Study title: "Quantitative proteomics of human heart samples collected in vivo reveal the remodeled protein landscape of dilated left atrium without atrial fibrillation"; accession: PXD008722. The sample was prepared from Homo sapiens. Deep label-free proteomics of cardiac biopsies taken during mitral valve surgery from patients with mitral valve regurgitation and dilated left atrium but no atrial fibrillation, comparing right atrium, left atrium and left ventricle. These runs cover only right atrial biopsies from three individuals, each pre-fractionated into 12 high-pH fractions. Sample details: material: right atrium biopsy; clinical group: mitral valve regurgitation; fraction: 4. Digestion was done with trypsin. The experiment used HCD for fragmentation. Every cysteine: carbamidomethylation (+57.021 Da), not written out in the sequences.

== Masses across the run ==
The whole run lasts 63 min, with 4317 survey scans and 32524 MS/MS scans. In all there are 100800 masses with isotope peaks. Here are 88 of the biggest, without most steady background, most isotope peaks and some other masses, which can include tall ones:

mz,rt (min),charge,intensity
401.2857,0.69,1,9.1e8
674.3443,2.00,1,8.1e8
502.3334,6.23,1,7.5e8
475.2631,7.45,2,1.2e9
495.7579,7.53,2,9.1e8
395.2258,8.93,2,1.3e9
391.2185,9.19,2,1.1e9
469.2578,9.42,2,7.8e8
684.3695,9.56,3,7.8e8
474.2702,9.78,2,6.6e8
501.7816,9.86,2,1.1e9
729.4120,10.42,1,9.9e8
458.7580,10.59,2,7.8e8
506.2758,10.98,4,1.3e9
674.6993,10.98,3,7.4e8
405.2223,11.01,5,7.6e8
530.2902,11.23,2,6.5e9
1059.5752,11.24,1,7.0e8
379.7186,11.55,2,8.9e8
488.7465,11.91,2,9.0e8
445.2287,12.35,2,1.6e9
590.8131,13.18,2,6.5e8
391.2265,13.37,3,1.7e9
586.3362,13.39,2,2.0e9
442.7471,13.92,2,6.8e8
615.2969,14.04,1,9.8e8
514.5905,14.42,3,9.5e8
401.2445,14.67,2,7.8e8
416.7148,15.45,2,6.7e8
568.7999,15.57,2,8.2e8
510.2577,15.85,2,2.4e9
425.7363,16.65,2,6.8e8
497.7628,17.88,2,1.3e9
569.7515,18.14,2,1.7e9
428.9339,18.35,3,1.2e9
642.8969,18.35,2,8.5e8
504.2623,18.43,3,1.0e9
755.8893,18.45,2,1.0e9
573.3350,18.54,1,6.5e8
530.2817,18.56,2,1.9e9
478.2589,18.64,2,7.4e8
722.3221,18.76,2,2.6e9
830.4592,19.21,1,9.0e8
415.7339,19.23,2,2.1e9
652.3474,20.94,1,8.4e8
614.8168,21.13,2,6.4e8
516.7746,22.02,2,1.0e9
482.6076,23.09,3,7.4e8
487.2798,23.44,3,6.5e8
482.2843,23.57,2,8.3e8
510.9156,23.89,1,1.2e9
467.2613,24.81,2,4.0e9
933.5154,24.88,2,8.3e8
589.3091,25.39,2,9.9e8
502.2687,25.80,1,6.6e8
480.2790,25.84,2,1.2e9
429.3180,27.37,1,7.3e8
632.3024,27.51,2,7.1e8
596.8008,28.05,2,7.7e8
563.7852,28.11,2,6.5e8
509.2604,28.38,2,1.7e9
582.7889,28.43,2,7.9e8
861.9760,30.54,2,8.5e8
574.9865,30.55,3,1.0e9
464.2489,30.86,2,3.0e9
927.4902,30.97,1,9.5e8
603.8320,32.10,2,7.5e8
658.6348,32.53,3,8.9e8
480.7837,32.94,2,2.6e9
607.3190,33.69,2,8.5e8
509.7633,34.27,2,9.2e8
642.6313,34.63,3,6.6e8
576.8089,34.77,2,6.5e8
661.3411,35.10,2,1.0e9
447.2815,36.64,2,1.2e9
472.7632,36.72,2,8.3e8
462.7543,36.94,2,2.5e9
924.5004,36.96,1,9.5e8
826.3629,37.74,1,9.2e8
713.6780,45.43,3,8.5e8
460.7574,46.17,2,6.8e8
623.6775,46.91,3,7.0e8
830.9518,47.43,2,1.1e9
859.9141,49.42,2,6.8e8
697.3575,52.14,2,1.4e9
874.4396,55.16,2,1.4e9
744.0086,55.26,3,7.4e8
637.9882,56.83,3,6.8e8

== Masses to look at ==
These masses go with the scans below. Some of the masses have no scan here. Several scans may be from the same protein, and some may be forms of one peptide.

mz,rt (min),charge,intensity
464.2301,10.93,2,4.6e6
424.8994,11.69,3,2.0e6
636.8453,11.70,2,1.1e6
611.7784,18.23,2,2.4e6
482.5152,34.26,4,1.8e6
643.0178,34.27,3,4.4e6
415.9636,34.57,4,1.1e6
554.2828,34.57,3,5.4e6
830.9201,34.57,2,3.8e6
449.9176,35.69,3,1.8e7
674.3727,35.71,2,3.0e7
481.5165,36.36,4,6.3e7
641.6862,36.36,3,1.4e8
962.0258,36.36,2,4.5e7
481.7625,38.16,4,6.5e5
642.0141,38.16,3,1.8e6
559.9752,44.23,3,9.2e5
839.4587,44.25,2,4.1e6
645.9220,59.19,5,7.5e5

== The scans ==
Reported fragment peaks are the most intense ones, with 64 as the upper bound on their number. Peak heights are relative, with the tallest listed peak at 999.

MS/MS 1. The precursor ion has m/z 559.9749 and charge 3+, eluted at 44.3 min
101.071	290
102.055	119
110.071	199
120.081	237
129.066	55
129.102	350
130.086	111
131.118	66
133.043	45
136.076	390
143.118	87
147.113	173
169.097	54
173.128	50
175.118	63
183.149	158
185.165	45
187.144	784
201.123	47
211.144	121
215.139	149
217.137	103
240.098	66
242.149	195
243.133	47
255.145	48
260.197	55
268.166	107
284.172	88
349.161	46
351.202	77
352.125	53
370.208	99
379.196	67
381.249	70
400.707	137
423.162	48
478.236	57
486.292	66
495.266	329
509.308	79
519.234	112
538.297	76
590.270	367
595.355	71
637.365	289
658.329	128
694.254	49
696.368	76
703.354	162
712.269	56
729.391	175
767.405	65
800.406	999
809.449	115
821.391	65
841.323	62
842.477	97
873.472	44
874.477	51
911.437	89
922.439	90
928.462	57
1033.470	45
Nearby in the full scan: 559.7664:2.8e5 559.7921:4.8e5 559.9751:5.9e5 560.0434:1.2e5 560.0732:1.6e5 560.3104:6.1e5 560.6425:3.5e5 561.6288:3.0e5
Explained peaks: 175.118: y1 | 519.234: y4 | 590.270: y5 | 703.354: y6 | 800.406: y7 | 400.707: y7++ | 928.462: y8 | 242.149: b2 | 370.208: b3 | 538.297: b5 | 637.365: b6 | 255.145: y2-NH3 | 911.437: y8-NH3 | 268.166: int PAV | 381.249: int PAVL | 509.308: int PAVLQ | 101.071: immonium Q | 133.043: immonium C(cam)
Suggested sequence: LQQPAVLQPLASCPR [99%]
Protein: Geranylgeranyl transferase type-2 subunit alpha (RABGGTA, Q92696)

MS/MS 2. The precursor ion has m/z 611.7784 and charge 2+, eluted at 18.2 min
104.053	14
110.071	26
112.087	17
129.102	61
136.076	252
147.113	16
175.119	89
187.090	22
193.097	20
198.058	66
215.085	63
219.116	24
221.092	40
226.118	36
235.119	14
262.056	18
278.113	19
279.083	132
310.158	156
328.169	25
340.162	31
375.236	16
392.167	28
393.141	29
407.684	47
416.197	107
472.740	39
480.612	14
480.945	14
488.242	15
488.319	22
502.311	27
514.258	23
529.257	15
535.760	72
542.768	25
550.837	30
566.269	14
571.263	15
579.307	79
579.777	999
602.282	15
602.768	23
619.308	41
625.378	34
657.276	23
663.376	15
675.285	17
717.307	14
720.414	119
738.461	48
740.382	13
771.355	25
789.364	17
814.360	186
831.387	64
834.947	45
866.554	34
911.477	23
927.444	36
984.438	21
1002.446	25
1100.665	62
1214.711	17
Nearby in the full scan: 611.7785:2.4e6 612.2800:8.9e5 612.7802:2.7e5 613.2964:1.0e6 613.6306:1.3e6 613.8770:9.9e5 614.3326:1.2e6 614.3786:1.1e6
Explained peaks: 175.119: y1 | 619.308: y4 | 310.158: y4++ | 831.387: y6 | 416.197: y6++ | 472.740: y7++ | 279.083: b2 | 392.167: b3 | 602.282: y4-NH3 | 717.307: y5-NH3 | 814.360: y6-NH3 | 407.684: y6-NH3++ | 927.444: y7-NH3 | 215.085: b2-CH4SO | 328.169: b3-CH4SO | 984.438: b8-CH4SO | 579.777: precursor-CH4SO++ | 602.768: precursor-H2O++ | 657.276: int PDCQR | 104.053: immonium M | 112.087: immonium R-NH3
Suggested sequence: MM[Oxidation]IPDCQRR [60%]; alternatively M[Oxidation]MIPDCQRR [35%]
Same sequence; the site is what is uncertain.
Protein: Tubulin-specific chaperone A (TBCA, O75347)

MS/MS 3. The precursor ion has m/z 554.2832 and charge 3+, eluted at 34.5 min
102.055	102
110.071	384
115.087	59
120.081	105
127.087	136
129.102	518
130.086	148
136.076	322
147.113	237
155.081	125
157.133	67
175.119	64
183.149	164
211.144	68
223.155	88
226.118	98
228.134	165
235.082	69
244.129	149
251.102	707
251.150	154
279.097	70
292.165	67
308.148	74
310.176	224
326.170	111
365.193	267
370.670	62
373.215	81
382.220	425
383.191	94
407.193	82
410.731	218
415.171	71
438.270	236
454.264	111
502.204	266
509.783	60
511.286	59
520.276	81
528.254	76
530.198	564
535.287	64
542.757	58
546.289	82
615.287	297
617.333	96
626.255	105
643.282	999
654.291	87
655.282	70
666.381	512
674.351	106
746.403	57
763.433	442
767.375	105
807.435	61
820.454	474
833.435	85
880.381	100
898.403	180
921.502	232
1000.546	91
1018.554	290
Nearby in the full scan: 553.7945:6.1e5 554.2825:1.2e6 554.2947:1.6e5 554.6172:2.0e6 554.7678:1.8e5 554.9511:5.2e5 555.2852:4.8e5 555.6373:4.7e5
Explained peaks: 147.113: y1 | 310.176: y2 | 438.270: y3 | 666.381: y5 | 763.433: y6 | 382.220: y6++ | 820.454: y7 | 410.731: y7++ | 921.502: y8 | 1018.554: y9 | 509.783: y9++ | 279.097: b2 | 530.198: b4 | 643.282: b5 | 370.670: b6++ | 898.403: b8 | 129.102: y1-H2O | 130.086: y1-NH3 | 292.165: y2-H2O | 535.287: y4-H2O | 746.403: y6-NH3 | 373.215: y6-H2O++ | 1000.546: y9-H2O | 626.255: b5-NH3 | 251.102: a2 | 502.204: a4 | 615.287: a5 | 127.087: int GP-CO | 155.081: int GP | 183.149: int LP-CO | 211.144: int LP | 223.155: int HL-CO | 244.129: int DK | 251.150: int HL | 326.170: int PLD | 365.193: int NHL | 383.191: int GPLD | 407.193: int DKY | 415.171: int YNH | 454.264: int PLDK | 520.276: int LDKY | 528.254: int YNHL | 110.071: immonium H | 136.076: immonium Y
Suggested sequence: DYNHLPTGPLDKYK [99%]
Protein: ATP synthase subunit s, mitochondrial (DMAC2L, Q99766)

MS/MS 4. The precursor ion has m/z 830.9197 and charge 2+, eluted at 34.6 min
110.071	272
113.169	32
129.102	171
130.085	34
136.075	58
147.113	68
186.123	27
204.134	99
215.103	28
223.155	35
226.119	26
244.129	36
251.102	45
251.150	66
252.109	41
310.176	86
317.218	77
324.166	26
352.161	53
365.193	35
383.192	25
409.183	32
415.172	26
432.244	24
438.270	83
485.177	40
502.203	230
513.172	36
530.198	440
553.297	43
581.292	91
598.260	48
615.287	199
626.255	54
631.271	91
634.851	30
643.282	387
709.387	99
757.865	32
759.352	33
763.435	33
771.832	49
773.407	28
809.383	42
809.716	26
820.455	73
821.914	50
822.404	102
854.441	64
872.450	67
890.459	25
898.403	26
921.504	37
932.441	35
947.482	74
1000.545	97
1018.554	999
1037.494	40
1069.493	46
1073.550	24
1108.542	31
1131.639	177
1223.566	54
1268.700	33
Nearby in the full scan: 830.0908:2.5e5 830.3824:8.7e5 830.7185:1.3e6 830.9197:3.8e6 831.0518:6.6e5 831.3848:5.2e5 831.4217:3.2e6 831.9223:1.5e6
Same neutral mass as scan 3, at another charge and at about the same time. Recurring here: that scan's b8, y1, y2, y3, y6, y7, y8 and y9.
Explained peaks: 147.113: y1 | 310.176: y2 | 438.270: y3 | 553.297: y4 | 763.435: y6 | 820.455: y7 | 921.504: y8 | 1018.554: y9 | 1131.639: y10 | 1268.700: y11 | 634.851: y11++ | 773.407: y13++ | 530.198: b4 | 643.282: b5 | 898.403: b8 | 1108.542: b10 | 1223.566: b11 | 757.865: b13++ | 129.102: y1-H2O | 130.085: y1-NH3 | 1000.545: y9-H2O | 513.172: b4-NH3 | 626.255: b5-NH3 | 251.102: a2 | 502.203: a4 | 615.287: a5 | 821.914: precursor-H2O++ | 822.404: precursor-NH3++ | 223.155: int HL-CO | 244.129: int DK | 251.150: int HL | 252.109: int NH | 365.193: int NHL | 383.192: int GPLD | 415.172: int YNH | 581.292: int PTGPLD | 110.071: immonium H | 136.075: immonium Y
Suggested sequence: DYNHLPTGPLDKYK [99%]
Protein: ATP synthase subunit s, mitochondrial (DMAC2L, Q99766)

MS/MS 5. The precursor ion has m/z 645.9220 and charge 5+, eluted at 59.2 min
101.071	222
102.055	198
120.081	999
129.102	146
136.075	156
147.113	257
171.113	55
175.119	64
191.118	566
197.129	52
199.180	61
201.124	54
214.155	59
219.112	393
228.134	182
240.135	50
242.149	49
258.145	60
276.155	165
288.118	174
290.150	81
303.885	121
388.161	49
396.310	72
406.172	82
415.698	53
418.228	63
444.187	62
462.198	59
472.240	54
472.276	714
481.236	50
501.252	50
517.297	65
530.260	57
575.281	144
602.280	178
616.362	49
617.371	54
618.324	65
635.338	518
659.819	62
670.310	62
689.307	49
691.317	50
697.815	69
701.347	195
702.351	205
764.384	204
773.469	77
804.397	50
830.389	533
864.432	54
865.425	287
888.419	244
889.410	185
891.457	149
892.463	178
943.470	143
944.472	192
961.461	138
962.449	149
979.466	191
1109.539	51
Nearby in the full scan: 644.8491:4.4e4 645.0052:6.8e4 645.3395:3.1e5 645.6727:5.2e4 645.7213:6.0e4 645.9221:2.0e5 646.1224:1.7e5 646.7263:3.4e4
Explained peaks: 147.113: y1 | 276.155: y2 | 472.276: y4 | 635.338: y5 | 764.384: y6 | 865.425: y7 | 979.466: y8 | 219.112: b2 | 290.150: b3 | 462.198: b5 | 575.281: b6 | 888.419: b9 | 129.102: y1-H2O | 258.145: y2-H2O | 961.461: y8-H2O | 962.449: y8-NH3 | 481.236: y8-H2O++ | 697.815: y13-H2O++ | 444.187: b5-H2O | 191.118: a2 | 171.113: int AV | 197.129: int PV | 214.155: int QL-CO | 228.134: int VQ | 242.149: int QL | 288.118: int ATD | 101.071: immonium Q | 102.055: immonium E | 120.081: immonium F | 136.075: immonium Y
Suggested sequence: AFAGDIANQLATDAVQILGGN[Deamidated]GFNTEYPVEK selected as M+1 [80%]
Protein: Medium-chain specific acyl-CoA dehydrogenase, mitochondrial (ACADM, P11310), if the peptide is right

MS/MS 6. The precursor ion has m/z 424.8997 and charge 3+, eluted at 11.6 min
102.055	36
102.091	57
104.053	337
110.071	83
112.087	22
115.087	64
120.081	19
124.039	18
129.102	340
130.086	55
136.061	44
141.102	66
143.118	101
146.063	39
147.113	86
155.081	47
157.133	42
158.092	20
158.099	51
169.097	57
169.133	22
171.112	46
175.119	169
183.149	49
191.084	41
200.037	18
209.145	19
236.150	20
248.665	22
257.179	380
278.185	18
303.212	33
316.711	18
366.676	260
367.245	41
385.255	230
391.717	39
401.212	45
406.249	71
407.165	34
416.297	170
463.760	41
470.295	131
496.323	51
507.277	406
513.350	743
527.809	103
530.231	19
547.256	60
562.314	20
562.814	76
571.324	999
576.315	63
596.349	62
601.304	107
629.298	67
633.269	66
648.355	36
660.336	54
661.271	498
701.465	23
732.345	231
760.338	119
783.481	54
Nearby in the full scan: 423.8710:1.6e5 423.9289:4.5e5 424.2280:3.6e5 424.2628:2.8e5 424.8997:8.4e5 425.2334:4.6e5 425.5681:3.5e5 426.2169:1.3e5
Explained peaks: 147.113: y1 | 303.212: y2 | 416.297: y3 | 513.350: y4 | 257.179: y4++ | 783.481: y8 | 470.295: y9++ | 527.809: y10++ | 571.324: y11++ | 661.271: b7 | 760.338: b8 | 129.102: y1-H2O | 130.086: y1-NH3 | 496.323: y4-NH3 | 248.665: y4-NH3++ | 562.314: y11-H2O++ | 562.814: y11-NH3++ | 191.084: a2 | 732.345: a8 | 367.245: int PLR | 104.053: immonium M | 112.087: immonium R-NH3
Suggested sequence: MSDRGGGVPLRK [99%]
Protein: [Pyruvate dehydrogenase (acetyl-transferring)] kinase isozyme 2, mitochondrial (PDK2, Q15119) (or a close relative)

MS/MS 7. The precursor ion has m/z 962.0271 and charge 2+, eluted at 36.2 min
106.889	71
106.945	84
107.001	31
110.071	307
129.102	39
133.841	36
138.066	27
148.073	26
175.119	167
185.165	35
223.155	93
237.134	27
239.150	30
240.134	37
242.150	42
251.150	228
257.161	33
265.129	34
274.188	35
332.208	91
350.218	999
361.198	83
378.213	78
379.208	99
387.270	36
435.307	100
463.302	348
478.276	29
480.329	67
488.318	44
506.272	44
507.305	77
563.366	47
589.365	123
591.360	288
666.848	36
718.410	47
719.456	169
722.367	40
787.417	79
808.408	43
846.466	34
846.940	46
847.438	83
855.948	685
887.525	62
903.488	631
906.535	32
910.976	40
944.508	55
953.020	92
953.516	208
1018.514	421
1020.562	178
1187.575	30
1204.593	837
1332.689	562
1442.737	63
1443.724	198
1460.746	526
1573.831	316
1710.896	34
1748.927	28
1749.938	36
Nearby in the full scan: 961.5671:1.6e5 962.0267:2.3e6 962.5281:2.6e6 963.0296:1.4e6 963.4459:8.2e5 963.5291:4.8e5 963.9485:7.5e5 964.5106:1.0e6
Explained peaks: 175.119: y1 | 274.188: y2 | 387.270: y3 | 488.318: y4 | 589.365: y5 | 718.410: y6 | 846.466: y7 | 903.488: y8 | 1018.514: y9 | 1204.593: y10 | 1332.689: y11 | 666.848: y11++ | 1460.746: y12 | 1573.831: y13 | 787.417: y13++ | 1710.896: y14 | 855.948: y14++ | 350.218: b3 | 463.302: b4 | 591.360: b5 | 719.456: b6 | 1020.562: b8 | 1748.927: b15 | 257.161: y2-NH3 | 1187.575: y10-NH3 | 1442.737: y12-H2O | 1443.724: y12-NH3 | 722.367: y12-NH3++ | 846.940: y14-H2O++ | 847.438: y14-NH3++ | 332.208: b3-H2O | 887.525: b7-H2O | 185.165: a2 | 435.307: a4 | 563.366: a5 | 953.020: precursor-H2O++ | 953.516: precursor-NH3++ | 223.155: int HL-CO | 237.134: int VH | 242.150: int LQ | 251.150: int HL | 379.208: int HLQ | 478.276: int VHLQ | 507.305: int HLQK | 110.071: immonium H | 1749.938: b15 M+1
Suggested sequence: LVHLQKWDGQETTLVR [99%]
Protein: Fatty acid-binding protein, heart (FABP3, P05413)

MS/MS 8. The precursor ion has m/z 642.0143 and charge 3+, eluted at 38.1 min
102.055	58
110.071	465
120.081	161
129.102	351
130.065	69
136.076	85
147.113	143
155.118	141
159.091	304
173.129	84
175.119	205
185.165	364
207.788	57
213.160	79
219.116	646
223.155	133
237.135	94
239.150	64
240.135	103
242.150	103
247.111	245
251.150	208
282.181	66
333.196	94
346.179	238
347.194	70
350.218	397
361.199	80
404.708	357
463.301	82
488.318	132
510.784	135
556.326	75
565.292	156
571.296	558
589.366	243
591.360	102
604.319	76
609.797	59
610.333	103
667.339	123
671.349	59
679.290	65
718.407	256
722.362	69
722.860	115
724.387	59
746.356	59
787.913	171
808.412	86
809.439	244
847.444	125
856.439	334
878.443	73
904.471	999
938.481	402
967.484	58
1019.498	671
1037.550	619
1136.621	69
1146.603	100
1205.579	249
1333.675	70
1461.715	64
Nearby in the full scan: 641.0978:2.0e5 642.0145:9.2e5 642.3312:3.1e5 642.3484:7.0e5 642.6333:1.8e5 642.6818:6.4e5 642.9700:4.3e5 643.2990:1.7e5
Relative to scan 7, this peptide measures about 0.98 Da heavier. Recurring here: that scan's b3, b4, b5, y1, y4, y5 and y6. Shifted by that mass: that scan's y7 to 847.444, y8 to 904.471, y9 to 1019.498, y10 to 1205.579, y11 to 1333.675.
Explained peaks: 175.119: y1 | 488.318: y4 | 589.366: y5 | 718.407: y6 | 847.444: y7 | 904.471: y8 | 1019.498: y9 | 1205.579: y10 | 1333.675: y11 | 667.339: y11++ | 787.913: y13++ | 856.439: y14++ | 571.296: y14+++ | 604.319: y15+++ | 213.160: b2 | 350.218: b3 | 463.301: b4 | 591.360: b5 | 510.784: b8++ | 722.362: y12-H2O++ | 722.860: y12-NH3++ | 185.165: a2 | 223.155: int HL-CO | 237.135: int VH | 242.150: int LQ | 251.150: int HL | 556.326: int LQKW | 102.055: immonium E | 110.071: immonium H | 159.091: immonium W
Suggested sequence: LVHLQKWDGQ[Deamidated]ETTLVR [99%]
Protein: Fatty acid-binding protein, heart (FABP3, P05413)

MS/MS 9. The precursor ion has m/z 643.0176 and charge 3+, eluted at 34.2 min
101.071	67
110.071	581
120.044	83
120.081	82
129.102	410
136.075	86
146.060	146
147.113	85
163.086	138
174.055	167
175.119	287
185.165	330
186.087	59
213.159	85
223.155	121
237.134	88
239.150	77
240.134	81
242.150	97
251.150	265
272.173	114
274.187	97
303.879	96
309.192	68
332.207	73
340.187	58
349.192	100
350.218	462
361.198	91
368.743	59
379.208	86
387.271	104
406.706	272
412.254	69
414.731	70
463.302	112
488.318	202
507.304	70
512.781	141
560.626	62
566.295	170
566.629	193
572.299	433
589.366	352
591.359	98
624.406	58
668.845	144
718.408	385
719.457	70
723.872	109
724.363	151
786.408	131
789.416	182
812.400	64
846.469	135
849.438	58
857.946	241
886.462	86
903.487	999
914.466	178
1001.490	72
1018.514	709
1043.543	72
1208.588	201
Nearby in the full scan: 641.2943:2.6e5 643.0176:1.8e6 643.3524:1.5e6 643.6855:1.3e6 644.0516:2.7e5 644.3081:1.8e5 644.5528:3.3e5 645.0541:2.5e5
Against scan 7, this peptide measures about 3.99 Da heavier. Shared peaks include scan 7's y2, y3, y4, y5, y6, y7, y8 and y9. Moved by the same mass, divided by the ion's charge: that scan's y10 to 1208.588, y11++ to 668.845, y13++ to 789.416, y14++ to 857.946.
Explained peaks: 175.119: y1 | 274.187: y2 | 387.271: y3 | 488.318: y4 | 589.366: y5 | 718.408: y6 | 846.469: y7 | 903.487: y8 | 1018.514: y9 | 1208.588: y10 | 668.845: y11++ | 789.416: y13++ | 857.946: y14++ | 572.299: y14+++ | 213.159: b2 | 350.218: b3 | 463.302: b4 | 591.359: b5 | 719.457: b6 | 512.781: b8++ | 414.731: y7-H2O++ | 886.462: y8-NH3 | 1001.490: y9-NH3 | 723.872: y12-H2O++ | 724.363: y12-NH3++ | 849.438: y14-NH3++ | 332.207: b3-H2O | 185.165: a2 | 186.087: int GQ | 223.155: int HL-CO | 237.134: int VH | 242.150: int LQ | 251.150: int HL | 379.208: int HLQ | 507.304: int HLQK | 101.071: immonium Q | 110.071: immonium H
Suggested sequence: LVHLQKW[Trp->Kynurenin]DGQETTLVR [90%]
Protein: Fatty acid-binding protein, heart (FABP3, P05413)

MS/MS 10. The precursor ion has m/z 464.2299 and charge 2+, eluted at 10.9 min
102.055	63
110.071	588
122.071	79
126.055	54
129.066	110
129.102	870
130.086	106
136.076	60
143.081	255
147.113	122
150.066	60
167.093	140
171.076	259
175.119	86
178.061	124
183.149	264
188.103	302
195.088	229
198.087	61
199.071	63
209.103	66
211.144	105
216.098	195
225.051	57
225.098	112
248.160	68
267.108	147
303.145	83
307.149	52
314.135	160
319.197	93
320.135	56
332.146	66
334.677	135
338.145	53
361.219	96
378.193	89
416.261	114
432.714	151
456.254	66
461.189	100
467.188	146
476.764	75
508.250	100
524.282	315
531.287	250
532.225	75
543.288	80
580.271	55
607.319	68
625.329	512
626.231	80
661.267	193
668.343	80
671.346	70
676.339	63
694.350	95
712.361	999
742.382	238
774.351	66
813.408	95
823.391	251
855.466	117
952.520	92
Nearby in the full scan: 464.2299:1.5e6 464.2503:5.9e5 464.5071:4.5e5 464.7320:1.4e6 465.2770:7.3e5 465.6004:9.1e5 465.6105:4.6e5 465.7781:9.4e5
Explained peaks: 361.219: y3 | 524.282: y4 | 625.329: y5 | 712.361: y6 | 813.408: y7 | 216.098: b2 | 607.319: y5-H2O | 694.350: y6-H2O | 198.087: b2-H2O | 199.071: b2-NH3 | 188.103: a2 | 508.250: int STYR | 136.076: immonium Y
Suggested sequence: NTSTYRVS [99%]
Protein: [Pyruvate dehydrogenase (acetyl-transferring)] kinase isozyme 2, mitochondrial (PDK2, Q15119)
Probable co-eluting peptide: GHHEAEIKPLAQSHATK (4+), giving 147.113: y1 | 195.088: b2 | 248.160: y2 | 319.197: y3 | 332.146: b3 | 456.254: y4 | 461.189: b4 | 532.225: b5 | 543.288: y5 | 661.267: b6 | 671.346: y6 | 742.382: y7 | 774.351: b7 | 855.466: y8 | 952.520: y9

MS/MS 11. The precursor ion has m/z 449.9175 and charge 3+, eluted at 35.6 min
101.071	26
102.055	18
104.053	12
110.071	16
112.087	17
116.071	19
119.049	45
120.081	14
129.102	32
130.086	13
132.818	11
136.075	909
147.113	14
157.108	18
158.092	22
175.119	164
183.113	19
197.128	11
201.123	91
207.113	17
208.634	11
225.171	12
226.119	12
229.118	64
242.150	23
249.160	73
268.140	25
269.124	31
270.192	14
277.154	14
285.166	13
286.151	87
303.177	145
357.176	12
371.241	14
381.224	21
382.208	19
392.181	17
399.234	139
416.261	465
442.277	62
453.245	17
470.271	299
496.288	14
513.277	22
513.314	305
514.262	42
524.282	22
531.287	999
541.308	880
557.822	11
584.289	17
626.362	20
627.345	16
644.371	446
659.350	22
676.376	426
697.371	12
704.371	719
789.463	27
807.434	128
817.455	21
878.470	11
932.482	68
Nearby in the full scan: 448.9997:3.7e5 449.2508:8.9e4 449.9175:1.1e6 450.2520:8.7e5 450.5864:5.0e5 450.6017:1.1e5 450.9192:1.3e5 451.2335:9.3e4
Explained peaks: 175.119: y1 | 303.177: y2 | 416.261: y3 | 208.634: y3++ | 531.287: y4 | 644.371: y5 | 807.434: y6 | 878.470: y7 | 270.192: b2 | 399.234: b3 | 470.271: b4 | 541.308: b5 | 704.371: b6 | 817.455: b7 | 932.482: b8 | 157.108: y1-H2O | 158.092: y1-NH3 | 285.166: y2-H2O | 286.151: y2-NH3 | 513.277: y4-H2O | 514.262: y4-NH3 | 626.362: y5-H2O | 627.345: y5-NH3 | 381.224: b3-H2O | 382.208: b3-NH3 | 453.245: b4-NH3 | 524.282: b5-NH3 | 371.241: a3 | 442.277: a4 | 513.314: a5 | 676.376: a6 | 789.463: a7 | 201.123: int LD-CO | 229.118: int LD | 242.150: int LQ | 249.160: int YL-CO | 277.154: int YL | 357.176: int DLQ | 392.181: int YLD | 101.071: immonium Q | 102.055: immonium E | 112.087: immonium R-NH3 | 136.075: immonium Y
Suggested sequence: RLEAAYLDLQR [99%]
Protein: Tubulin-specific chaperone A (TBCA, O75347)

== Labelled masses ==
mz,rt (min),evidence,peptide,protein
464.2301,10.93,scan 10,NTSTYRVS,PDK2
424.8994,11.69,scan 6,MSDRGGGVPLRK,PDK2 (or a close relative)
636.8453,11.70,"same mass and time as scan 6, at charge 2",MSDRGGGVPLRK,PDK2 (or a close relative)
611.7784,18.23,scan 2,MM[Oxidation]IPDCQRR (site uncertain),TBCA
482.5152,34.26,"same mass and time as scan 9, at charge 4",LVHLQKW[Trp->Kynurenin]DGQETTLVR,FABP3
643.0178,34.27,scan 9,LVHLQKW[Trp->Kynurenin]DGQETTLVR,FABP3
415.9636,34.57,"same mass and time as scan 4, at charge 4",DYNHLPTGPLDKYK,DMAC2L
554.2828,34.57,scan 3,DYNHLPTGPLDKYK,DMAC2L
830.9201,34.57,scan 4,DYNHLPTGPLDKYK,DMAC2L
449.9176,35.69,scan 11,RLEAAYLDLQR,TBCA
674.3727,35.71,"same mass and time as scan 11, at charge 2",RLEAAYLDLQR,TBCA
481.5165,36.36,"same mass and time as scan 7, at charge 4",LVHLQKWDGQETTLVR,FABP3
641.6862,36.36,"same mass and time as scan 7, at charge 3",LVHLQKWDGQETTLVR,FABP3
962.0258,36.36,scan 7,LVHLQKWDGQETTLVR,FABP3
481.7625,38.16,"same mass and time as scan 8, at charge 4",LVHLQKWDGQ[Deamidated]ETTLVR,FABP3
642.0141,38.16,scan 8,LVHLQKWDGQ[Deamidated]ETTLVR,FABP3
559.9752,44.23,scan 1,LQQPAVLQPLASCPR,RABGGTA
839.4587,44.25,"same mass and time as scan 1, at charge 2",LQQPAVLQPLASCPR,RABGGTA
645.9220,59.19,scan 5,AFAGDIANQLATDAVQILGGN[Deamidated]GFNTEYPVEK selected as M+1 (uncertain),"ACADM, if the peptide is right"

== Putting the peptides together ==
- Scans 2 and 11: 2 peptides of Tubulin-specific chaperone A (TBCA, O75347). These scans cover residues 62-80 of its 108 residues.
- Scans 6 and 10: 2 peptides of [Pyruvate dehydrogenase (acetyl-transferring)] kinase isozyme 2, mitochondrial (PDK2, Q15119). These scans cover residues 288-299 and 400-407 of its 407 residues. 1 of the peptides could also come from a close relative.